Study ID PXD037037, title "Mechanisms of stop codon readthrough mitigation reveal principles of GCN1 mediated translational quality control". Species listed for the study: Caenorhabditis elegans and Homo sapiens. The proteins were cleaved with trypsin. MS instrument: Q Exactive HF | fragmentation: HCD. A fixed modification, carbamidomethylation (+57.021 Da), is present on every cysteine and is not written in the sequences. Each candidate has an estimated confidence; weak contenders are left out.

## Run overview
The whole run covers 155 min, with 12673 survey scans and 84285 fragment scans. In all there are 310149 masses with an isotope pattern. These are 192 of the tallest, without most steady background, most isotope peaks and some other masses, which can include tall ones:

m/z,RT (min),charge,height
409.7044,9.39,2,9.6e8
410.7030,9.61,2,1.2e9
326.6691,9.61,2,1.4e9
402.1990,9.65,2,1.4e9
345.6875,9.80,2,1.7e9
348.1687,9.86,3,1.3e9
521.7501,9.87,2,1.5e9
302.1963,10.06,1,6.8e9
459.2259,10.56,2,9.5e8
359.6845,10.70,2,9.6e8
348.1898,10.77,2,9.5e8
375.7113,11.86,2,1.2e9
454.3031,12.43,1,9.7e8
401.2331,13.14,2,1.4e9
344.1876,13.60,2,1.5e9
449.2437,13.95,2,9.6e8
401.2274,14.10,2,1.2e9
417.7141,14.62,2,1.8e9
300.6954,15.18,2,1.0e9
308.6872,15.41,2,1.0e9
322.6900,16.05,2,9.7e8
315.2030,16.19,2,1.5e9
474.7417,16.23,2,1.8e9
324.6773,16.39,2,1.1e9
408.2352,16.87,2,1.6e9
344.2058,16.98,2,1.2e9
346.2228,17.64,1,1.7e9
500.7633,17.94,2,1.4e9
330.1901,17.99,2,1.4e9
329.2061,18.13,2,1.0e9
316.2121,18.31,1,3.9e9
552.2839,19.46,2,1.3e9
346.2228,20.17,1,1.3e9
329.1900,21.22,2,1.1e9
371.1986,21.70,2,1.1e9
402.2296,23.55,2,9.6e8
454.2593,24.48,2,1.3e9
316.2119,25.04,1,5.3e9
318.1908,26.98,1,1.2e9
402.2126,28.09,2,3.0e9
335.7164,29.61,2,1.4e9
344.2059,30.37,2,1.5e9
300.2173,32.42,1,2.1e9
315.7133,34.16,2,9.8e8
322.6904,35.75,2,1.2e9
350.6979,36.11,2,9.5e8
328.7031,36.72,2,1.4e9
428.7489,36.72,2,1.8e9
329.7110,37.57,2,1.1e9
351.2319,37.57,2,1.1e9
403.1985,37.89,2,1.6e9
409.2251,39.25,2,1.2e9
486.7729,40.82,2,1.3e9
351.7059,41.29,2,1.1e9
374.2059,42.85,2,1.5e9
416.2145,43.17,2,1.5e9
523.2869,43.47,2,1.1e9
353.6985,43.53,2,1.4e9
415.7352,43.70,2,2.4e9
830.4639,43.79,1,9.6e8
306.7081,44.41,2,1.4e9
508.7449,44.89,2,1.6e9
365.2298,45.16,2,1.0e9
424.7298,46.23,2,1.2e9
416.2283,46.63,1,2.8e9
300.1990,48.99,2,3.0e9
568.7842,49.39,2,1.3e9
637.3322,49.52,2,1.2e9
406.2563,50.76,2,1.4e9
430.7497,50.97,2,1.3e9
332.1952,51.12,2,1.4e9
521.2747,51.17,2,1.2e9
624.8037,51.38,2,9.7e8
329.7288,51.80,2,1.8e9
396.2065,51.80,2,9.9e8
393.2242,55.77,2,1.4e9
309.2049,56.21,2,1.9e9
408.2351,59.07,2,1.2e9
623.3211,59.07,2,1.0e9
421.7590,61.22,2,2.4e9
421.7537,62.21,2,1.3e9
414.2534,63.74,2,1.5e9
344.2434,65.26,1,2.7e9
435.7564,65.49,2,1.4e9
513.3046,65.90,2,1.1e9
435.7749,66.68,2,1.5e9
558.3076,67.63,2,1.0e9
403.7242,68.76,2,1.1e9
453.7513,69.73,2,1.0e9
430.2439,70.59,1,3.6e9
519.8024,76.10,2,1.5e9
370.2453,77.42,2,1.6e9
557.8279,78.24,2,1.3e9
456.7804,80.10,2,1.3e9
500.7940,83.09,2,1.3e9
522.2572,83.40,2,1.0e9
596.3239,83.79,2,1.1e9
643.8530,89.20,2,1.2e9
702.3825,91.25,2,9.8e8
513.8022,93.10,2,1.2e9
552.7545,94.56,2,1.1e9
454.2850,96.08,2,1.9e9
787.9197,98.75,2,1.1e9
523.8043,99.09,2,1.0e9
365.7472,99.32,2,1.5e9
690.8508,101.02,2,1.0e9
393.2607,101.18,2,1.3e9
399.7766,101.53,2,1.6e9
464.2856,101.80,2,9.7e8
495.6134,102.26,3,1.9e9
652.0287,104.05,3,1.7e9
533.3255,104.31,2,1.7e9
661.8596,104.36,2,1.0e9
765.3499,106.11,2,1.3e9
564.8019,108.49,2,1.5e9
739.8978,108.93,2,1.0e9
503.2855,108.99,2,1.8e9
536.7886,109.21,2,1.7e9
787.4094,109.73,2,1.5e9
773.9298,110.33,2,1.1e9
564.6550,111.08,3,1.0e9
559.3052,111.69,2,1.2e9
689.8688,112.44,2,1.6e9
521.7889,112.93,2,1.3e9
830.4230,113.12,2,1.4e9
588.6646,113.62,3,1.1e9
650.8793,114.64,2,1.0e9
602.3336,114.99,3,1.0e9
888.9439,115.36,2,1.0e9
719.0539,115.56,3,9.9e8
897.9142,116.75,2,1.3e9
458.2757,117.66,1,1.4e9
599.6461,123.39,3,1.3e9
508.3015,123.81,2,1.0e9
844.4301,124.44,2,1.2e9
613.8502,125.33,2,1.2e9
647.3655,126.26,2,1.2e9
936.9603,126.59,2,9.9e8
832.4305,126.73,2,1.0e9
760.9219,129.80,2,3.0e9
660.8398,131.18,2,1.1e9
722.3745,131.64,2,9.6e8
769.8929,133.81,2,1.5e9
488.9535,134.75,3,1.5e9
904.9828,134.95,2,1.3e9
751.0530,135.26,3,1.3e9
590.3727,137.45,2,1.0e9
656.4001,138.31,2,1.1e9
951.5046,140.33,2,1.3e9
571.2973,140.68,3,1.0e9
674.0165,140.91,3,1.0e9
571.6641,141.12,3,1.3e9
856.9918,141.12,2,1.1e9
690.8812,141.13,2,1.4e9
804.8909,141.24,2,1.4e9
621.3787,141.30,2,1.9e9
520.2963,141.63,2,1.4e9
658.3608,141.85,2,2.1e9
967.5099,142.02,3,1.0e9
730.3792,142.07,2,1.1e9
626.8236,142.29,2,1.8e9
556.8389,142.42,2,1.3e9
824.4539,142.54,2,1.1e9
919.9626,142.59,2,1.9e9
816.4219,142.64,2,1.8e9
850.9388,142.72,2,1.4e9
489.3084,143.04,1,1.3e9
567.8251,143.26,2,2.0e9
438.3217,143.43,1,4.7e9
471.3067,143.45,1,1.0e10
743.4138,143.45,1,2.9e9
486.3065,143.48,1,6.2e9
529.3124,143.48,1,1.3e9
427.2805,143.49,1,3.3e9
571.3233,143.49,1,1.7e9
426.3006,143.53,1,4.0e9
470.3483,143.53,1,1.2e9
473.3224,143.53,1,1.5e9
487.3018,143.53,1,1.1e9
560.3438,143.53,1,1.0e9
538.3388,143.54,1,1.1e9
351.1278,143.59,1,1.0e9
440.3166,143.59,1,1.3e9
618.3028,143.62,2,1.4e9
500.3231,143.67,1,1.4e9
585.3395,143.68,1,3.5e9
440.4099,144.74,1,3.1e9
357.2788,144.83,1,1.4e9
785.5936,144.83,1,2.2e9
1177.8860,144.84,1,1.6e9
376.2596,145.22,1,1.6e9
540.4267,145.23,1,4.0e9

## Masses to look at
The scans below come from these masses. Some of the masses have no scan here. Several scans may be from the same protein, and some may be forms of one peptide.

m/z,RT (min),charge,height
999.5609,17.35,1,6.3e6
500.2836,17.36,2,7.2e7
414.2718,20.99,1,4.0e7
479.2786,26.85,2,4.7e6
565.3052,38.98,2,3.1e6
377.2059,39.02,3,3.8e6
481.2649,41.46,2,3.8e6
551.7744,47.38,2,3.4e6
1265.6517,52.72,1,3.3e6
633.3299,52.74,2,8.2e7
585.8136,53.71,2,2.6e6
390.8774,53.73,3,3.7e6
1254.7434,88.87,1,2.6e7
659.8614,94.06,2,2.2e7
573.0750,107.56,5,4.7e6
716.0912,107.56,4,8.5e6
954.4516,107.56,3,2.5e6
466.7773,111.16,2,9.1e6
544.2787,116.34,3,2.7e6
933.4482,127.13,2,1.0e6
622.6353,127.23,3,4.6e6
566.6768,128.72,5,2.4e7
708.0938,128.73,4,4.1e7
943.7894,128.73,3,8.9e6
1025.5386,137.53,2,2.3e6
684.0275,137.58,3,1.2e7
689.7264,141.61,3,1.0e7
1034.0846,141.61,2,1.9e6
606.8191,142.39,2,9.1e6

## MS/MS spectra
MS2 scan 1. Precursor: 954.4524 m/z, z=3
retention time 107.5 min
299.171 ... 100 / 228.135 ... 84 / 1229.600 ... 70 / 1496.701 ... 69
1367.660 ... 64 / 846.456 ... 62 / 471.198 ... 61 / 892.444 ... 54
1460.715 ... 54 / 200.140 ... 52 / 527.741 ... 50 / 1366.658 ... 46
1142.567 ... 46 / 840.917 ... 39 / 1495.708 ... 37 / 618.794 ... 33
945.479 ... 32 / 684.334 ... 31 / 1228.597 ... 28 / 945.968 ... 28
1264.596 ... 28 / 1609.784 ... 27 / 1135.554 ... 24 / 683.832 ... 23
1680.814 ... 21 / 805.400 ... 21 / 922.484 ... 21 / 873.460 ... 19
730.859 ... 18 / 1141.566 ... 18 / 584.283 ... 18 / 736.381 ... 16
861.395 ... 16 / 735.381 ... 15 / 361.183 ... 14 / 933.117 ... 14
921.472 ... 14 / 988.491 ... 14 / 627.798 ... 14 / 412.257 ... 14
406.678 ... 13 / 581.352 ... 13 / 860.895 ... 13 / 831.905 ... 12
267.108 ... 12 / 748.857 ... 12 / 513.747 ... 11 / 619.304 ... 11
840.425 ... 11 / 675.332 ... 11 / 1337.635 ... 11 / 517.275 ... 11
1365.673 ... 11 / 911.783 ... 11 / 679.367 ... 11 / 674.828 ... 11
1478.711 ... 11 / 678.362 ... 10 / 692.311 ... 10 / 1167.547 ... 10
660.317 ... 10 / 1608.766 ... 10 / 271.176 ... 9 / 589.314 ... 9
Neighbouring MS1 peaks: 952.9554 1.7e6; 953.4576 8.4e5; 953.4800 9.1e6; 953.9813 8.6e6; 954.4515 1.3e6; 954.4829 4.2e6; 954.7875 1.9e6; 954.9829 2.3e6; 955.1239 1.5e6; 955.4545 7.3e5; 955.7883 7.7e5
Call: M(ox)NREHQELLSM(ox)PVEFDYEHGLVR
Assignment confidence: high, 99%
Other candidates: none
Ion assignments:
b6++: 406.678
b7++: 471.198
b8++: 527.741
y5: 581.352
b9++: 584.283
b10-H2O++: 618.794
b10++: 627.798
b11-H2O++: 692.311
y12++: 730.859
y7: 873.460
precursor-CH4SO+++: 933.117
y8: 988.491
y9: 1135.554
b9: 1167.547
y10: 1264.596
b11-CH4SO: 1337.635
y12: 1460.715

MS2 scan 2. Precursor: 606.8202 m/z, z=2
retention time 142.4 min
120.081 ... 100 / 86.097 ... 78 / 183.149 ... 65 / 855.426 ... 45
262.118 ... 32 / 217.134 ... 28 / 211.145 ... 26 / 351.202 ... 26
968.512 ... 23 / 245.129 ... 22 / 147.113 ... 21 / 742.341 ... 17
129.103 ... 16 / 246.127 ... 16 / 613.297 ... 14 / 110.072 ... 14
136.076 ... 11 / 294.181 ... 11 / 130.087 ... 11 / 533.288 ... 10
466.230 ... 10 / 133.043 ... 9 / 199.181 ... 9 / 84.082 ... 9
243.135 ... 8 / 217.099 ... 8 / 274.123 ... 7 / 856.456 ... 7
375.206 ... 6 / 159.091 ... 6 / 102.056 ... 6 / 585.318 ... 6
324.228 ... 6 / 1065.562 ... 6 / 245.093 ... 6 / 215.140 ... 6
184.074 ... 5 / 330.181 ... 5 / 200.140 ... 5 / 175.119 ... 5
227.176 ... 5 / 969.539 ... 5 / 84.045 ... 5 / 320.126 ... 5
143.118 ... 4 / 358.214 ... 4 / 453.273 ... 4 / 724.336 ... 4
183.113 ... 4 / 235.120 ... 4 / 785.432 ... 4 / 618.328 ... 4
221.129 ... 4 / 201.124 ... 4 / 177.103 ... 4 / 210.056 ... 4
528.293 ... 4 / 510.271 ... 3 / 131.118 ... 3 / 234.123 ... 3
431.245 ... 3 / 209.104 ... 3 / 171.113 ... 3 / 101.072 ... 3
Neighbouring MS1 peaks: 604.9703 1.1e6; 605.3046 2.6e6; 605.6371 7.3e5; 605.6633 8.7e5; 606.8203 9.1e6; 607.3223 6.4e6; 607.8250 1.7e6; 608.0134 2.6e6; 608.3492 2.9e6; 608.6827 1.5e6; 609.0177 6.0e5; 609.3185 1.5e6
Call: FPILEFDGFK
Assignment confidence: high, 99%
Other candidates: none
Ion assignments:
Imm-E-H2O: 84.045
Imm-K-NH3: 84.082
Imm-L/I: 86.097
Imm-E: 102.056
Imm-F: 120.081
y1-H2O: 129.103
y1-NH3: 130.087
y1: 147.113
internal PI-CO: 183.149
internal IL-CO: 199.181
internal PI: 211.145
internal LE-CO: 215.140
a2: 217.134
internal IL: 227.176
internal LE: 243.135
b2: 245.129
y2: 294.181
internal FDG: 320.126
internal PIL: 324.228
y3: 351.202
b3: 358.214
internal PILE: 453.273
y4: 466.230
y9++: 533.288
y5: 613.297
y6-H2O: 724.336
y6: 742.341
y7: 855.426
y8: 968.512
y9: 1065.562

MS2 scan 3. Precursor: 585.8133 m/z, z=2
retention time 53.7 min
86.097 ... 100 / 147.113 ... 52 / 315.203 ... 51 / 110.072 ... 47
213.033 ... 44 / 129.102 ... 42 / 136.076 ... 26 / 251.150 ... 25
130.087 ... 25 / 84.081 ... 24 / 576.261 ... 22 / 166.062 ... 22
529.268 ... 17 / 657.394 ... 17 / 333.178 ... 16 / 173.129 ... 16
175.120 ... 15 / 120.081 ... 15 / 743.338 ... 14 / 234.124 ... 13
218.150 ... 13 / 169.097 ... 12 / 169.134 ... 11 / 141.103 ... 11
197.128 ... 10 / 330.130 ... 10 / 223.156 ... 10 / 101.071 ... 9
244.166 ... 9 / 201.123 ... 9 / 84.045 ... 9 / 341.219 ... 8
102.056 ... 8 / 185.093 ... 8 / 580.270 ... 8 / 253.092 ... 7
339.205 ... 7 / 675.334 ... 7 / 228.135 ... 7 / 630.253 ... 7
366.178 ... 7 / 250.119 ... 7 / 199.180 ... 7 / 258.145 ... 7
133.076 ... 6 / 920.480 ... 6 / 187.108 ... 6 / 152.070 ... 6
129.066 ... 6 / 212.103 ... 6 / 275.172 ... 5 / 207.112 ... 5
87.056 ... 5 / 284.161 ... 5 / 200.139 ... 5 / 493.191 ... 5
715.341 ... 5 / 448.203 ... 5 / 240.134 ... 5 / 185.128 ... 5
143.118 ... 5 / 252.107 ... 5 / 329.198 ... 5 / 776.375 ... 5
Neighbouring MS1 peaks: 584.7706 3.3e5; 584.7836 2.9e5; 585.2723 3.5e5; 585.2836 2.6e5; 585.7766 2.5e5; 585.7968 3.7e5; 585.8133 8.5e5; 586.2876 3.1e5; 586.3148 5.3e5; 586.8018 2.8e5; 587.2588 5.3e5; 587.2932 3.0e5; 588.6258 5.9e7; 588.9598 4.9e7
Call: IHDDVYIPAK
Assignment confidence: high, 99%
Other candidates: none
Ion assignments:
Imm-K-NH3: 84.081
Imm-L/I: 86.097
Imm-H: 110.072
y1-H2O: 129.102
y1-NH3: 130.087
Imm-Y: 136.076
internal PA-CO: 141.103
y1: 147.113
internal PA: 169.097
y2-H2O: 200.139
y2-NH3: 201.123
y2: 218.150
a2: 223.156
b2: 251.150
internal HD: 253.092
y3: 315.203
internal DDV: 330.130
b3: 366.178
internal DDVY: 493.191
y9++: 529.268
b5: 580.270
a6: 715.341
b6: 743.338
y8: 920.480

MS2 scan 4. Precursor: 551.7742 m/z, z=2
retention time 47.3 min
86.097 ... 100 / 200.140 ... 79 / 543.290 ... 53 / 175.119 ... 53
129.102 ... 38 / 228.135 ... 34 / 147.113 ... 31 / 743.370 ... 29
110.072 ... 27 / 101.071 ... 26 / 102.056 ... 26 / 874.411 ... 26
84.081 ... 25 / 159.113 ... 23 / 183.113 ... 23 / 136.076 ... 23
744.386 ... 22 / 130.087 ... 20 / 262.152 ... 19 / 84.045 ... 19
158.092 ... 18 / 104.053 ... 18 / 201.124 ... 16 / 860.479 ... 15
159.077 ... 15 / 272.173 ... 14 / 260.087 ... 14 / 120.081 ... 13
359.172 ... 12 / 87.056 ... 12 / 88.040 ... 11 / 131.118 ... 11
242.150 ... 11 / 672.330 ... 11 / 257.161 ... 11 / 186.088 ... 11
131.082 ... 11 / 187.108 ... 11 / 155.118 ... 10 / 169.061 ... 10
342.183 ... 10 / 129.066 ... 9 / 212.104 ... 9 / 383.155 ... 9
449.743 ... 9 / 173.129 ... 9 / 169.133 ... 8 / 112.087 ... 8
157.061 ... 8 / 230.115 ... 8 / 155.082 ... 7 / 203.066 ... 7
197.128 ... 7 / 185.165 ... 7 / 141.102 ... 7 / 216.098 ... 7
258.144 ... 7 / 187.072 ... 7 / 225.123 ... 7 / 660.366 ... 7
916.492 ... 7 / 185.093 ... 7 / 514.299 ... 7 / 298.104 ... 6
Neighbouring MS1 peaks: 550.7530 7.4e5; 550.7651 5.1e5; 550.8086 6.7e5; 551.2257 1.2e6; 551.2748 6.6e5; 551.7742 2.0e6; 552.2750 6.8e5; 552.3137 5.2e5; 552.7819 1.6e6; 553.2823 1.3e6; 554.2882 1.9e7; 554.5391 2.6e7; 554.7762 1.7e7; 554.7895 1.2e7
Call: NLMAEPSPSR at M+1
Assignment confidence: high, 99%
Other candidates: none
Ion assignments:
Imm-E-H2O: 84.045
Imm-L/I: 86.097
a1: 87.056
Imm-E: 102.056
Imm-M: 104.053
Imm-R-NH3: 112.087
y1-NH3: 158.092
y1: 175.119
internal PS: 185.093
a2: 200.140
b2: 228.135
y2: 262.152
b3: 359.172
y5: 543.290
y6: 672.330
y7: 743.370
y8: 874.411

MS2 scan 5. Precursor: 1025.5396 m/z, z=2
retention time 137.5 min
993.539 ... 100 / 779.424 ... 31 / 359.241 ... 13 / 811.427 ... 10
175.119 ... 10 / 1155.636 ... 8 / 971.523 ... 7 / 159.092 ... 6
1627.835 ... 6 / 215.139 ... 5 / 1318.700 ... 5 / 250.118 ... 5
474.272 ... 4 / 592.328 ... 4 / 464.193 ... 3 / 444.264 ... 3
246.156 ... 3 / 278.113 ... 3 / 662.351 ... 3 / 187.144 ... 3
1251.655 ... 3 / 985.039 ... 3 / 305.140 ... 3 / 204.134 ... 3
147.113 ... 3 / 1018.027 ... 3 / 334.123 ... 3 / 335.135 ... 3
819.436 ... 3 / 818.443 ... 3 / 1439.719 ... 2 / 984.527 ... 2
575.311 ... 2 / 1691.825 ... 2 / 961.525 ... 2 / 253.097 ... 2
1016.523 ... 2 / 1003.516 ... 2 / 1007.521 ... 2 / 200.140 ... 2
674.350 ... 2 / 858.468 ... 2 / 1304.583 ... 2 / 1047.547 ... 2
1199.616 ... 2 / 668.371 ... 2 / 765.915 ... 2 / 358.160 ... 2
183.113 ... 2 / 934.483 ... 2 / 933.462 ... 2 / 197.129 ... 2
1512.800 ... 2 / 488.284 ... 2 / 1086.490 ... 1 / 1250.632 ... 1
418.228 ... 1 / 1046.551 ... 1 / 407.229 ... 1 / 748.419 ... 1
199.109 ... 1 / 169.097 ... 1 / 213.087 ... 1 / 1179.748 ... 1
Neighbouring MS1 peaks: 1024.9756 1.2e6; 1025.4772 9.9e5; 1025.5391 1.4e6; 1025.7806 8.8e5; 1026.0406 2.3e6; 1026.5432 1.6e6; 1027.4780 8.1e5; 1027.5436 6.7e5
Call: TLVDM(ox)RYPSLAIAEDIAR
Assignment confidence: high, 99%
Other candidates: none
Ion assignments:
y1: 175.119
a2: 187.144
b2-H2O: 197.129
b2: 215.139
y2: 246.156
internal EDI: 358.160
y3: 359.241
y4: 474.272
b6-CH4SO: 668.371
y6: 674.350
y14-CH4SO++: 779.424
y14++: 811.427
y8: 858.468
precursor-CH4SO++: 993.539
precursor-H2O++: 1016.523
y11: 1155.636
y12: 1318.700
b14-CH4SO: 1512.800
b15-CH4SO: 1627.835
b15: 1691.825

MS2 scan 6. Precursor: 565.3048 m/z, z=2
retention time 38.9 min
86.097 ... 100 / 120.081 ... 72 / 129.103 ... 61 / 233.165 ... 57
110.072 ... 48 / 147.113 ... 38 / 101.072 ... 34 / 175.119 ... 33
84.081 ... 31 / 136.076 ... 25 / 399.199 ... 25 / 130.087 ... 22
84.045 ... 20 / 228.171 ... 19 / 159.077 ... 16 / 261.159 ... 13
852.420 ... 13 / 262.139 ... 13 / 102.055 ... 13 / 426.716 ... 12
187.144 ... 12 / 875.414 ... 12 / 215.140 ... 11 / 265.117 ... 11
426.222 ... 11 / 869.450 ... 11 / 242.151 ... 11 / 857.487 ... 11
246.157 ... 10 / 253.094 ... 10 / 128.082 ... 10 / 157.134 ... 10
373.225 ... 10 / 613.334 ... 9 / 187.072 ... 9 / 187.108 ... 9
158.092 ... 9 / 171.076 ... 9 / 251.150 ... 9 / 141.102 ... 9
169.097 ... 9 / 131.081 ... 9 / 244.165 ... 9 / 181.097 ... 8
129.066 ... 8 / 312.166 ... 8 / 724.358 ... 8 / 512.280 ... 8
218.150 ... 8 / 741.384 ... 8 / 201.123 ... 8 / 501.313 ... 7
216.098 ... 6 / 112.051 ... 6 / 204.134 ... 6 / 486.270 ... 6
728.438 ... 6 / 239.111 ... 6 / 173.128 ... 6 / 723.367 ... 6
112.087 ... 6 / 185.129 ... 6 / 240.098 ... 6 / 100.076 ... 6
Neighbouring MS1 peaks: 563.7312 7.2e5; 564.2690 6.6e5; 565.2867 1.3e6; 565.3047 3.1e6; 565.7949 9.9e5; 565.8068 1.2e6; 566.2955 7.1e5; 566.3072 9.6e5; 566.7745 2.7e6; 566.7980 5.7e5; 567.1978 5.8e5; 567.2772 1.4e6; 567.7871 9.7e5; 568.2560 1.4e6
Call: FLQQTLHDK
Assignment confidence: high, 99%
Other candidates: none
Ion assignments:
Imm-Q-NH3: 84.045
Imm-K-NH3: 84.081
Imm-L/I: 86.097
Imm-Q: 101.072
Imm-H: 110.072
Imm-F: 120.081
y1-H2O: 129.103
y1-NH3: 130.087
y1: 147.113
internal TL-CO: 187.144
internal TL: 215.140
a2: 233.165
internal LQ: 242.151
internal LH: 251.150
internal HD: 253.094
b2: 261.159
y2: 262.139
y3: 399.199
b7-NH3++: 426.222
y7-NH3++: 426.716
y4: 512.280
y5: 613.334
y6-H2O: 723.367
y6-NH3: 724.358
y6: 741.384
y7-NH3: 852.420
y7: 869.450

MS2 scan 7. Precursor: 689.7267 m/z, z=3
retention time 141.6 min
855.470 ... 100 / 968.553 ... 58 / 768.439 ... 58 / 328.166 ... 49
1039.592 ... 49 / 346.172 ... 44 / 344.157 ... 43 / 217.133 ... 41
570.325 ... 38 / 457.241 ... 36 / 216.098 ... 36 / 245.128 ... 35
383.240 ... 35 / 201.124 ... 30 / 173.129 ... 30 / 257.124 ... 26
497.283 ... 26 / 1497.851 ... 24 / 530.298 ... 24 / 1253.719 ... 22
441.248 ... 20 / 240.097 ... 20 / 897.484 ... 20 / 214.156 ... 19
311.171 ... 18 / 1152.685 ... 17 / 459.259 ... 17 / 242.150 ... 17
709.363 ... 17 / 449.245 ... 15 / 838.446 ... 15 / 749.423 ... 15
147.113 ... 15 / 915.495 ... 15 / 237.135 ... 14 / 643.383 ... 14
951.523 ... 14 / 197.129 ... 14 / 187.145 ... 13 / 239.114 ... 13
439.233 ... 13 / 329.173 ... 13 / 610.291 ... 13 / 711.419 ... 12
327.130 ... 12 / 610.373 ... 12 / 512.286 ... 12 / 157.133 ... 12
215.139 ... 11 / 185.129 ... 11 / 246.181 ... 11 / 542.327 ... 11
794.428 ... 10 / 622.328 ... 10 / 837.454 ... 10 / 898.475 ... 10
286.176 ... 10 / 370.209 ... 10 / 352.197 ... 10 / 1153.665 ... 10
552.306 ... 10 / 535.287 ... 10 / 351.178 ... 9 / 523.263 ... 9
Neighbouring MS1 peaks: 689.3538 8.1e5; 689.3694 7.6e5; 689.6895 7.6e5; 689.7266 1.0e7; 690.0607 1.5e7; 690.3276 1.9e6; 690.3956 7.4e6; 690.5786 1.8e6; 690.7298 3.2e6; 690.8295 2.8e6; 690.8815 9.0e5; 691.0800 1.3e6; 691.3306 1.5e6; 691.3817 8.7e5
Call: LSQQLPFTLALSGTLNHVK
Assignment confidence: high, 99%
Other candidates: none
Ion assignments:
y1: 147.113
internal LA-CO: 157.133
a2: 173.129
internal LA: 185.129
internal TL-CO: 187.145
internal TL-H2O: 197.129
b2: 201.124
internal QL-CO: 214.156
internal TL: 215.139
internal SQ: 216.098
internal PF-CO: 217.133
internal HV: 237.135
internal QL: 242.150
internal PF: 245.128
y2: 246.181
internal QQ: 257.124
internal TLA: 286.176
b3-H2O: 311.171
internal SQQ: 344.157
internal NHV: 351.178
internal QQL: 370.209
y3: 383.240
b4-H2O: 439.233
b4: 457.241
internal LPFT: 459.259
y4: 497.283
internal PFTLA: 530.298
a5: 542.327
b5: 570.325
y5: 610.373
internal PFTLAL: 643.383
y6: 711.419
y14++: 749.423
y7: 768.439
y8-H2O: 837.454
y8-NH3: 838.446
y8: 855.470
b8-H2O: 897.484
b8-NH3: 898.475
b8: 915.495
y9-NH3: 951.523
y9: 968.553
y10: 1039.592
y11: 1152.685
y12: 1253.719
y14: 1497.851

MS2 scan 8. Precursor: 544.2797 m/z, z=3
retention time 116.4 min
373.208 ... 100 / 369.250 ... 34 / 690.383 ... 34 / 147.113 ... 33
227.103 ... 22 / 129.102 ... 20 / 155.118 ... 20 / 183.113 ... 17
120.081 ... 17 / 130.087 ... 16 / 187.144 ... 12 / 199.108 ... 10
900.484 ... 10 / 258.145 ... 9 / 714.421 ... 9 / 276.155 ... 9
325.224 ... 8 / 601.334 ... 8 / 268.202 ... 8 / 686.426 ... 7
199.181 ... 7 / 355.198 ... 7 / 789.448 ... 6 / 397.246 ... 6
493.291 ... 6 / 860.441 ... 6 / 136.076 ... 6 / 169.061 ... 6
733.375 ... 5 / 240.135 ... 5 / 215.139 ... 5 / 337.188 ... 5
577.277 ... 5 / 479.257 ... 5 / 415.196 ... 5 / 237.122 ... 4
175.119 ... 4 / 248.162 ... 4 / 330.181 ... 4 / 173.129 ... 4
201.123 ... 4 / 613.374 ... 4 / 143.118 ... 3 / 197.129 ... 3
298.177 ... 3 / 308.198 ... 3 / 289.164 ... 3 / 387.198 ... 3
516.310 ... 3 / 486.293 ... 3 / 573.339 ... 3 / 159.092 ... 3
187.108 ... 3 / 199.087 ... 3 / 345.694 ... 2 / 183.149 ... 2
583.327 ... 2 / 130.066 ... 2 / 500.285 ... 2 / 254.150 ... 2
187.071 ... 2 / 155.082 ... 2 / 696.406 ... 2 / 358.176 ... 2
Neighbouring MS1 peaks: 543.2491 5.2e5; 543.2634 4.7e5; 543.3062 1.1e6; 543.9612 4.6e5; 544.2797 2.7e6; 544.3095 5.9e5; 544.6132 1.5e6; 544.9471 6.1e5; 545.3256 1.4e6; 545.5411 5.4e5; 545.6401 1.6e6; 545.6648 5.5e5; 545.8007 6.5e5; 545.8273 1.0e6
Call: LENELGELGVDVDTK
Assignment confidence: fairly high, 90%
Other candidates: none
Ion assignments:
y1-H2O: 129.102
y1-NH3: 130.087
y1: 147.113
a2: 215.139
y2: 248.162
y9-H2O++: 479.257
y5: 577.277
y7: 733.375

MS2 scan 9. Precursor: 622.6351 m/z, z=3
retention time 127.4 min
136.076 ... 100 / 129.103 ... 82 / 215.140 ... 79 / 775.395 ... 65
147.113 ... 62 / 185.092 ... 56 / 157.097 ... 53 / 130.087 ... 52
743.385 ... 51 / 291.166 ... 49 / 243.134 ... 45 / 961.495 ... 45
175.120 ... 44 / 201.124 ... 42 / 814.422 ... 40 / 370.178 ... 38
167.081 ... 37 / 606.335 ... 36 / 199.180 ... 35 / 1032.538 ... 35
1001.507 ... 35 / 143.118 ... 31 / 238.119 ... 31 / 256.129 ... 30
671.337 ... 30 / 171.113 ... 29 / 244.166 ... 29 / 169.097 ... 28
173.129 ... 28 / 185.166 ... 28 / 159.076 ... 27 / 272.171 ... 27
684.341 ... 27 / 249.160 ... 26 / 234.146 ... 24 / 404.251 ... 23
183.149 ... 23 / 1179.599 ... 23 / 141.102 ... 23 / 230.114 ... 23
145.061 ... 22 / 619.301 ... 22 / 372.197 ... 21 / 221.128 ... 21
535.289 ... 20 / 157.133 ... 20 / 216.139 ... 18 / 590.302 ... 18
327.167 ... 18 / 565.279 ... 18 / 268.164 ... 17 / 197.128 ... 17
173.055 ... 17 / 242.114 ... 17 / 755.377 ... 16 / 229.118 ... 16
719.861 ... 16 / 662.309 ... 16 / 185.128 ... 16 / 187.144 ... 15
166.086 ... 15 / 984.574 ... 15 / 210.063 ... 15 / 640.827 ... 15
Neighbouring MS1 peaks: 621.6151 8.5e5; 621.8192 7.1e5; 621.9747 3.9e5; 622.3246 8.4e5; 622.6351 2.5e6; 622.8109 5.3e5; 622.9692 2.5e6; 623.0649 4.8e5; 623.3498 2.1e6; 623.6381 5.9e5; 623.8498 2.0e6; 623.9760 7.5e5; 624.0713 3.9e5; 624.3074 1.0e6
Call: GDPSAASTFAFAHAMIGSK
Assignment confidence: high, 99%
Other candidates: none
Ion assignments:
y1-H2O: 129.103
y1-NH3: 130.087
a2: 145.061
y1: 147.113
b2: 173.055
internal SAA: 230.114
y2: 234.146
internal PSA-H2O: 238.119
a3: 242.114
internal PSA: 256.129
y3: 291.166
internal PSAA: 327.167
y7++: 372.197
y4: 404.251
y5: 535.289
y17+++: 565.279
y11++: 590.302
y6: 606.335
y12++: 640.827
y13++: 684.341
y14++: 719.861
y7: 743.385
y15++: 755.377
y8: 814.422
y9: 961.495
y10: 1032.538
y11: 1179.599

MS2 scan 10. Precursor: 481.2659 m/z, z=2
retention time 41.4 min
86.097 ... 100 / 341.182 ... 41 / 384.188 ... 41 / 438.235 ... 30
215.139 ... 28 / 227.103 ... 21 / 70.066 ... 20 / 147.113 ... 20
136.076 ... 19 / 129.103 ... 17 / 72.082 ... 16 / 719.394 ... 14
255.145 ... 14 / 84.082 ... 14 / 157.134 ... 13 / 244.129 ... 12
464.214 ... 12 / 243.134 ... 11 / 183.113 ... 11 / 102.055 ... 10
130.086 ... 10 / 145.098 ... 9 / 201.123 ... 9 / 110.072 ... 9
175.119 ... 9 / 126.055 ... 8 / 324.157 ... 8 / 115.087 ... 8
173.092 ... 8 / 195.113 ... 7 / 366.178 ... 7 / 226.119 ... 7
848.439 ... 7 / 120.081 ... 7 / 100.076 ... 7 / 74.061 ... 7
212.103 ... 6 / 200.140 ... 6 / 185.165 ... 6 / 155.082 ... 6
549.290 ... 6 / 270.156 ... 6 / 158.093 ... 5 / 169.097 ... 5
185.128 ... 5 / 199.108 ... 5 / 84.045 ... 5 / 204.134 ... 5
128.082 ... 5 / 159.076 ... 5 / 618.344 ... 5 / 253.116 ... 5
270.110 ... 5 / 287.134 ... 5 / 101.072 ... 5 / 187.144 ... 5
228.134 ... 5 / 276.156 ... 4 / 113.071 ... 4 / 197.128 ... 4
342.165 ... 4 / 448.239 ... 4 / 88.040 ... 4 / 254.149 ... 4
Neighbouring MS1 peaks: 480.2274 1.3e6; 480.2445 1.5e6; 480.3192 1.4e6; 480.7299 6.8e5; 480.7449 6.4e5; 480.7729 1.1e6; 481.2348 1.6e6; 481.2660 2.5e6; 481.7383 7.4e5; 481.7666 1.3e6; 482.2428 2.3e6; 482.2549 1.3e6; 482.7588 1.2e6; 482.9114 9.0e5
Call: IEGLTTAEK
Assignment confidence: high, 99%
Other candidates: none
Ion assignments:
Imm-T: 74.061
Imm-E-H2O: 84.045
Imm-K-NH3: 84.082
Imm-L/I: 86.097
Imm-E: 102.055
y1-H2O: 129.103
y1-NH3: 130.086
y1: 147.113
a2: 215.139
b2: 243.134
y2: 276.156
y4: 448.239
y5: 549.290
y7: 719.394
y8: 848.439

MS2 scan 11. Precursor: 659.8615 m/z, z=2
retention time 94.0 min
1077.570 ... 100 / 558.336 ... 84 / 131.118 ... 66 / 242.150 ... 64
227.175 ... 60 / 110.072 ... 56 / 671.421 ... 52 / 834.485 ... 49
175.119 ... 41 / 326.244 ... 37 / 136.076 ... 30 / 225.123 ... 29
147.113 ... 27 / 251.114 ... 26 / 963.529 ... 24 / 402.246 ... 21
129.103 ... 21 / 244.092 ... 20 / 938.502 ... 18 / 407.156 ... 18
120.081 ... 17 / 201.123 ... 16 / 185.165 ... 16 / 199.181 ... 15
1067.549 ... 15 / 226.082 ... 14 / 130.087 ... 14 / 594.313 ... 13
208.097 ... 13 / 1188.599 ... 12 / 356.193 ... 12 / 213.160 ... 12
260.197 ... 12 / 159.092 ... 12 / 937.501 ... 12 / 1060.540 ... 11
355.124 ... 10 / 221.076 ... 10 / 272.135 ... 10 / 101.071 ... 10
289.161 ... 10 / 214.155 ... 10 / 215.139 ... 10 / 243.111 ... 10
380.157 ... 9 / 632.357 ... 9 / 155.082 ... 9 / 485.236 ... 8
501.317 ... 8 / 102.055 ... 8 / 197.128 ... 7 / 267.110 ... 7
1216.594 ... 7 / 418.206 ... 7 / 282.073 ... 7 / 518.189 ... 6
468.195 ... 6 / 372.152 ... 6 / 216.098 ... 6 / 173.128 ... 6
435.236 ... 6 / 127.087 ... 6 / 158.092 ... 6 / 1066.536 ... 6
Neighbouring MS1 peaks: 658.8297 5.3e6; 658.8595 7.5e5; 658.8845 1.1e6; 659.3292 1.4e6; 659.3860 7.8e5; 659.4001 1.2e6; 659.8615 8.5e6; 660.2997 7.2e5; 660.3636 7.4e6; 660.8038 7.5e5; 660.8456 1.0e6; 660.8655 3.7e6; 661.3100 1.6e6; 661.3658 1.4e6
Call: LQNEYIGVLNR
Assignment confidence: high, 99%
Other candidates: none
Ion assignments:
Imm-Q: 101.071
Imm-E: 102.055
Imm-Y: 136.076
y1-NH3: 158.092
y1: 175.119
internal VL-CO: 185.165
internal VL: 213.160
a2: 214.155
internal NE-CO: 216.098
b2-NH3: 225.123
internal NE-H2O: 226.082
b2: 242.150
internal QN: 243.111
internal NE: 244.092
y2-NH3: 272.135
y2: 289.161
b3: 356.193
internal QNE: 372.152
y3: 402.246
internal NEY: 407.156
b4: 485.236
y4: 501.317
y5: 558.336
y10-H2O++: 594.313
y6: 671.421
y7: 834.485
y8: 963.529
y9-NH3: 1060.540
y9: 1077.570
y10-NH3: 1188.599

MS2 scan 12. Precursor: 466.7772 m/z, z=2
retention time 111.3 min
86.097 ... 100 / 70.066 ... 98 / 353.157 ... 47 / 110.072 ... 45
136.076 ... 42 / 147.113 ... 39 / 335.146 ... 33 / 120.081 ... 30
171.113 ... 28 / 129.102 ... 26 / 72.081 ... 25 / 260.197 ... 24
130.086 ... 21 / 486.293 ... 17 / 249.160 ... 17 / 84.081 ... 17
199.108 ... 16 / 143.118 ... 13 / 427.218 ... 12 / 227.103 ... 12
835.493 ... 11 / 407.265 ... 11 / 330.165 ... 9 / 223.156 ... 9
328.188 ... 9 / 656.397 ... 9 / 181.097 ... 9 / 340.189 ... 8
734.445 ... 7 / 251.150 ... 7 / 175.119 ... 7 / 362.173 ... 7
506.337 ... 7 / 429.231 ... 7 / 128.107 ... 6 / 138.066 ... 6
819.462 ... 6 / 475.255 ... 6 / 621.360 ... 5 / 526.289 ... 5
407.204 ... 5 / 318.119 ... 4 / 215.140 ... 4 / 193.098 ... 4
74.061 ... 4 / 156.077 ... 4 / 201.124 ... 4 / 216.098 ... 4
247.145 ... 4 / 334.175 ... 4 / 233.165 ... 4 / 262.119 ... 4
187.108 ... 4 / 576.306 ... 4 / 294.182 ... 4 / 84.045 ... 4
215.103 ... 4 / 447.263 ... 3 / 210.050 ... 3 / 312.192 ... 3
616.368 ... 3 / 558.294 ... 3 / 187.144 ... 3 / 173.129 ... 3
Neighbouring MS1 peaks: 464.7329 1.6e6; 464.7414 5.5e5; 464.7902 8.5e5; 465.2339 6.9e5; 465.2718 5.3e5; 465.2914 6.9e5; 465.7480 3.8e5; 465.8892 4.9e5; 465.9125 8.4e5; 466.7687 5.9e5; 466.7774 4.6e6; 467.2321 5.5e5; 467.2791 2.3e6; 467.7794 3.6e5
Call: IYGLPELK
Assignment confidence: fairly high, 90%
Other candidates: none
Ion assignments:
Imm-P: 70.066
Imm-E-H2O: 84.045
Imm-K-NH3: 84.081
Imm-L/I: 86.097
y1-H2O: 129.102
y1-NH3: 130.086
Imm-Y: 136.076
internal GL-CO: 143.118
y1: 147.113
internal GL: 171.113
internal PE: 227.103
a2: 249.160
y2: 260.197
b3: 334.175
internal LPE: 340.189
b4: 447.263
y4: 486.293
y6: 656.397
y7: 819.462
Likely co-fragmented peptide: PTLDVFIK (2+), giving b2 199.108, b3 312.192, y3 407.265, b4 427.218, y4 506.337, b5 526.289, y5 621.360, y6 734.445, y7 835.493

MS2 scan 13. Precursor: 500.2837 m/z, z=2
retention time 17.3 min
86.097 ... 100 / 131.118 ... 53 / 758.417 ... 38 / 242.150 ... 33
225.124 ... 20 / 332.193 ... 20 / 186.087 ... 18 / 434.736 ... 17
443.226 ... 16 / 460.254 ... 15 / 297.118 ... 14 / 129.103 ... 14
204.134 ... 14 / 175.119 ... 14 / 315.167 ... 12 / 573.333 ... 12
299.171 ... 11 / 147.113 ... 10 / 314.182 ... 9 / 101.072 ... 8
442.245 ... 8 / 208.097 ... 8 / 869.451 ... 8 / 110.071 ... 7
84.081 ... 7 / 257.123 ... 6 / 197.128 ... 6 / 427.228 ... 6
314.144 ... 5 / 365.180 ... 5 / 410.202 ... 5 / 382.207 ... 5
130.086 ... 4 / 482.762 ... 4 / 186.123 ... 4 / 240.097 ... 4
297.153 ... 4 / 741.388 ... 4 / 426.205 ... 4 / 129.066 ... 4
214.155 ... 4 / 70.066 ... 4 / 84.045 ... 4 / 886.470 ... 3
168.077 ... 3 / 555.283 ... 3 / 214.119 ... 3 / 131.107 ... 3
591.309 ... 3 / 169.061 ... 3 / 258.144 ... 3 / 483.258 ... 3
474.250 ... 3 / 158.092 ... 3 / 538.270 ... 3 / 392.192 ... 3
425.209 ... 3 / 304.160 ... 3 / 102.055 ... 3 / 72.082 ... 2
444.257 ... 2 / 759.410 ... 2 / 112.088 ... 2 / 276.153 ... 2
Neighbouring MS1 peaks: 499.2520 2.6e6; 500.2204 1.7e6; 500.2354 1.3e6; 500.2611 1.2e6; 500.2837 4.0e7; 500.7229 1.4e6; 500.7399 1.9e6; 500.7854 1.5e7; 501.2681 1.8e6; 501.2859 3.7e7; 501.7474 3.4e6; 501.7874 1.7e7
Call: LQGQIQQGK
Assignment confidence: high, 99%
Other candidates: none
Ion assignments:
Imm-Q-NH3: 84.045
Imm-K-NH3: 84.081
Imm-L/I: 86.097
Imm-Q: 101.072
y1-H2O: 129.103
y1-NH3: 130.086
y1: 147.113
internal QG-CO: 158.092
internal QG: 186.087
y2-H2O: 186.123
y2: 204.134
a2: 214.155
b2-NH3: 225.124
b2: 242.150
internal QQ: 257.123
b3: 299.171
internal QGQ: 314.144
y3-H2O: 314.182
y3-NH3: 315.167
y3: 332.193
b4-NH3: 410.202
b4: 427.228
y4-NH3: 443.226
y4: 460.254
y5: 573.333
y7-NH3: 741.388
y7: 758.417
y8-NH3: 869.451
y8: 886.470

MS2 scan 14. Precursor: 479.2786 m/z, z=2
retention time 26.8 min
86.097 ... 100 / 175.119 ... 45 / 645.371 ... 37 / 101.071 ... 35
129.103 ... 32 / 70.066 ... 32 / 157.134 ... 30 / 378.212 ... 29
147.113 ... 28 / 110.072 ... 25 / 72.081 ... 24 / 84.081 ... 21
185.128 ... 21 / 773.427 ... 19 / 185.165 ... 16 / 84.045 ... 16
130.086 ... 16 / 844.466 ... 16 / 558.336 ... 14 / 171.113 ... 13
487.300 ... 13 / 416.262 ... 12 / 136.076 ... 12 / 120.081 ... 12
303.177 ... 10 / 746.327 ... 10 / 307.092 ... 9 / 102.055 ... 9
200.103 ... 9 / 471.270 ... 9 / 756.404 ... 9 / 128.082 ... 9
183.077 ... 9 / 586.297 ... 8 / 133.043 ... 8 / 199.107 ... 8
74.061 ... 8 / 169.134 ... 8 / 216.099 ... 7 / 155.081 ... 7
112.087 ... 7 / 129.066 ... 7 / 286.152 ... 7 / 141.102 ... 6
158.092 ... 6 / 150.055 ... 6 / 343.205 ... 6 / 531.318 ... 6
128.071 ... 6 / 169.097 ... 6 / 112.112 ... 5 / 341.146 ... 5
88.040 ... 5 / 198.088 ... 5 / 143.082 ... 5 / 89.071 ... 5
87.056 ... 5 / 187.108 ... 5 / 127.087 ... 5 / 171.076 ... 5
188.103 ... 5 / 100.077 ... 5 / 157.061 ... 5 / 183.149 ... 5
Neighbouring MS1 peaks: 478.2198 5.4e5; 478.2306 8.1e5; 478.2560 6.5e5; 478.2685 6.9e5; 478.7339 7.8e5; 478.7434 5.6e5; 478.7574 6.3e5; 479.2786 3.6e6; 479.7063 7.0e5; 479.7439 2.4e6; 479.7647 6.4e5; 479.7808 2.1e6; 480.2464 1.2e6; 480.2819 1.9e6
Call: IAQSAAIQR
Assignment confidence: high, 99%
Other candidates: none
Ion assignments:
Imm-Q-NH3: 84.045
Imm-L/I: 86.097
Imm-Q: 101.071
Imm-R-NH3: 112.087
internal AA: 143.082
a2: 157.134
y1-NH3: 158.092
y1: 175.119
b2: 185.128
internal QS-CO: 188.103
internal QS-H2O: 198.088
internal AQ: 200.103
internal QS: 216.099
y2-NH3: 286.152
y2: 303.177
y7-H2O++: 378.212
y3: 416.262
y4: 487.300
y5: 558.336
y6: 645.371
y7-NH3: 756.404
y7: 773.427
y8: 844.466

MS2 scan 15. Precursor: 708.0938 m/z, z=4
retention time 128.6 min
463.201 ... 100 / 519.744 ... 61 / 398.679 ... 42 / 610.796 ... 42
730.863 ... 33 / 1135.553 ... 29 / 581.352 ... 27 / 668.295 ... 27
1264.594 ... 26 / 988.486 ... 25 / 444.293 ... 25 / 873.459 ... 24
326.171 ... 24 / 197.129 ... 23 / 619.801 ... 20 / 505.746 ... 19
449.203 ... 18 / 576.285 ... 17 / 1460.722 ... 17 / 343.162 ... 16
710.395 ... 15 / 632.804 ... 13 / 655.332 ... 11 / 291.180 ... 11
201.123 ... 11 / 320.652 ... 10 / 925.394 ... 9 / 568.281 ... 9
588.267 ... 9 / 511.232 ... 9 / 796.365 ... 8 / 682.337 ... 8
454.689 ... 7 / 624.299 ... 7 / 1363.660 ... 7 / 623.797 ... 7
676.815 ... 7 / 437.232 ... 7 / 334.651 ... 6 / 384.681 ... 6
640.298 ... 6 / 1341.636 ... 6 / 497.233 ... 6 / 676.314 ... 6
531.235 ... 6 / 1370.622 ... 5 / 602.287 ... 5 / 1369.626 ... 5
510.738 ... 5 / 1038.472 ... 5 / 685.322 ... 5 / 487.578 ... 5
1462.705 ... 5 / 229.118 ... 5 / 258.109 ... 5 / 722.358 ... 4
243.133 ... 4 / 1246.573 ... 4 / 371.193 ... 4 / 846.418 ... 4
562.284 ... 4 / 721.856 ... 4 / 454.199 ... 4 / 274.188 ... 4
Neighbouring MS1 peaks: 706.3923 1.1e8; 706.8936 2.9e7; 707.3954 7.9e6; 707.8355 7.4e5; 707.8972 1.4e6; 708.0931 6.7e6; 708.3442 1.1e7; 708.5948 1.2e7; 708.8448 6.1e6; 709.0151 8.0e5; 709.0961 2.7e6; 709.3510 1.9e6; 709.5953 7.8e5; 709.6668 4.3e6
Compared with scan 1, this peptide measures about 31.99 Da lighter. The peaks in common include scan 1's y5, y7, y8, y9, y10, y12 and y12++.
Call: MNREHQELLSMPVEFDYEHGLVR
Assignment confidence: high, 99%
Other candidates: none
Ion assignments:
internal PV: 197.129
internal LS: 201.123
internal VE: 229.118
internal EL: 243.133
internal QE: 258.109
y2: 274.188
y5++: 291.180
internal PVE: 326.171
b5++: 334.651
internal QEL: 371.193
b6++: 398.679
y7++: 437.232
y4: 444.293
b7-H2O++: 454.199
b7-NH3++: 454.689
b7++: 463.201
y12+++: 487.578
b8-H2O++: 510.738
b8-NH3++: 511.232
b8++: 519.744
b4: 531.235
y9++: 568.281
b9++: 576.285
y5: 581.352
internal PVEFD: 588.267
b10-H2O++: 610.796
b10++: 619.801
y10-H2O++: 623.797
y10-H2O++ 13C: 624.299
y10++: 632.804
a5: 640.298
b5: 668.295
b11-H2O++: 676.314
b11-NH3++: 676.815
y11++: 682.337
b11++: 685.322
y6: 710.395
y12-H2O++: 721.856
y12-H2O++ 13C: 722.358
y12++: 730.863
y7: 873.459
b7: 925.394
y8: 988.486
b8: 1038.472
y9: 1135.553
y10: 1264.594
a11: 1341.636
y11: 1363.660
b11: 1369.626
b11 13C: 1370.622
y12: 1460.722

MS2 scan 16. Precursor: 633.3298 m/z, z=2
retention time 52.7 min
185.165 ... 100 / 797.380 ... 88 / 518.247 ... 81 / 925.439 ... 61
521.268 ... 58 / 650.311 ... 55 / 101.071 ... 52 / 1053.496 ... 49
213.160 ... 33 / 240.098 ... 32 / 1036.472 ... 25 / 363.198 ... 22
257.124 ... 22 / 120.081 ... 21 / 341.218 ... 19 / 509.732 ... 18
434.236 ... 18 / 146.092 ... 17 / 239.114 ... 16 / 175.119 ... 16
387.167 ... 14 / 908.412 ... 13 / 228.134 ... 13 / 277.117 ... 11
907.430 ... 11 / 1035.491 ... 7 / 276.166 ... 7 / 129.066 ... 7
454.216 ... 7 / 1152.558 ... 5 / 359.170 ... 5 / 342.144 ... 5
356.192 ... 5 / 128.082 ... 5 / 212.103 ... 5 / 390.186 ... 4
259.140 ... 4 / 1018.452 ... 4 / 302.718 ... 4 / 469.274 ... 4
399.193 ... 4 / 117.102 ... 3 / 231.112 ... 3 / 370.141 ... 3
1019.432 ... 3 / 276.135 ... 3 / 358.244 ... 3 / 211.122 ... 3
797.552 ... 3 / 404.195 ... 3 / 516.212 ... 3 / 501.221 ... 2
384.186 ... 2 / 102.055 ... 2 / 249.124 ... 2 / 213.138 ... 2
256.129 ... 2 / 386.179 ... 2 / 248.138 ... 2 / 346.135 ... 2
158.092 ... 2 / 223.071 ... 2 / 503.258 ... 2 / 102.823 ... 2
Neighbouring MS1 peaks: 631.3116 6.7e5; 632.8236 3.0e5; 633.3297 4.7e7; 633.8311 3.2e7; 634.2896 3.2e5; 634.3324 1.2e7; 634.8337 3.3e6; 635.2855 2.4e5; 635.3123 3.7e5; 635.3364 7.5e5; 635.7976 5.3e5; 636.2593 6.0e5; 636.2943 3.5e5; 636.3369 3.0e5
Call: LVQQFESASTR
Assignment confidence: high, 99%
Other candidates: none
Ion assignments:
Imm-Q: 101.071
Imm-E: 102.055
Imm-F: 120.081
y1-NH3: 158.092
y1: 175.119
a2: 185.165
b2: 213.160
internal VQ: 228.134
internal QF-CO: 248.138
internal FE-CO: 249.124
internal QQ: 257.124
y2-NH3: 259.140
internal QF: 276.135
y2: 276.166
internal FE: 277.117
b3: 341.218
internal VQQ: 356.192
y3: 363.198
y7-H2O++: 390.186
y7++: 399.193
internal QQF: 404.195
y4: 434.236
y8-H2O++: 454.216
b4: 469.274
y5-H2O: 503.258
y9-H2O++: 518.247
y5: 521.268
y6: 650.311
y7: 797.380
y8-H2O: 907.430
y8-NH3: 908.412
y8: 925.439
y9-H2O: 1035.491
y9-NH3: 1036.472
y9: 1053.496
y10: 1152.558

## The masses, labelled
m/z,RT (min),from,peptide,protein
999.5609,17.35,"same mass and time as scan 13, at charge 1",LQGQIQQGK,tomm-40
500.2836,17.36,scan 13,LQGQIQQGK,tomm-40
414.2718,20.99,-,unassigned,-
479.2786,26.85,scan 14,IAQSAAIQR,gst-35
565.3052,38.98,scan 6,FLQQTLHDK,nog-1
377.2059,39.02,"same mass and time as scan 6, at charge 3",FLQQTLHDK,nog-1
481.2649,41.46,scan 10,IEGLTTAEK,mct-3
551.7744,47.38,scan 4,NLMAEPSPSR at M+1,mpst-1
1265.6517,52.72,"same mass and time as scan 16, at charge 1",LVQQFESASTR,vit-6
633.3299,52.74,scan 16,LVQQFESASTR,vit-6
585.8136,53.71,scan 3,IHDDVYIPAK,gst-35
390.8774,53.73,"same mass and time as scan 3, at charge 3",IHDDVYIPAK,gst-35
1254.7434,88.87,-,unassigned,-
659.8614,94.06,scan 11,LQNEYIGVLNR,syx-7
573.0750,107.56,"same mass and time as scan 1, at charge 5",M(ox)NREHQELLSM(ox)PVEFDYEHGLVR,vit-6
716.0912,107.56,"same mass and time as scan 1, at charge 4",M(ox)NREHQELLSM(ox)PVEFDYEHGLVR,vit-6
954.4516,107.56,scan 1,M(ox)NREHQELLSM(ox)PVEFDYEHGLVR,vit-6
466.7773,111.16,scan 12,IYGLPELK,gst-35
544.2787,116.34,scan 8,LENELGELGVDVDTK,nog-1
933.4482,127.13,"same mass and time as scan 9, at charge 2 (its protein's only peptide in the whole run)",GDPSAASTFAFAHAMIGSK,fis-2 (rests on one peptide)
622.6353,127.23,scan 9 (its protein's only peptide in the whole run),GDPSAASTFAFAHAMIGSK,fis-2 (rests on one peptide)
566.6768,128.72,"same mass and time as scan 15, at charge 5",MNREHQELLSMPVEFDYEHGLVR,vit-6
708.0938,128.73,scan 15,MNREHQELLSMPVEFDYEHGLVR,vit-6
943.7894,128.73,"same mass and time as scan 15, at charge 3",MNREHQELLSMPVEFDYEHGLVR,vit-6
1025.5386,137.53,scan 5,TLVDM(ox)RYPSLAIAEDIAR,vit-6
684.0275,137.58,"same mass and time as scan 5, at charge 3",TLVDM(ox)RYPSLAIAEDIAR,vit-6
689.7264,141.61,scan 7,LSQQLPFTLALSGTLNHVK,tomm-40
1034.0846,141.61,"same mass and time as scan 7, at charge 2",LSQQLPFTLALSGTLNHVK,tomm-40
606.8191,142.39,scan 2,FPILEFDGFK,gst-35

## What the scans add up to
- Scans 1, 5, 15 and 16: 3 peptides of Vitellogenin-6 (vit-6, P18948). These scans cover residues 111-133, 449-466 and 523-533 of its 1651 residues.
- Scans 2, 3, 12 and 14: 4 peptides of glutathione transferase (gst-35, Q8T7Z3). These scans cover residues 60-78, 130-139 and 200-207 of its 218 residues.
- Scans 6 and 8: 2 peptides of Nucleolar GTP-binding protein 1 (nog-1, O44411). These scans cover residues 54-62 and 574-588 of its 681 residues.
- Scans 7 and 13: 2 peptides of Mitochondrial import receptor subunit TOM40 homolog (tomm-40, Q18090). These scans cover residues 112-120 and 271-289 of its 301 residues.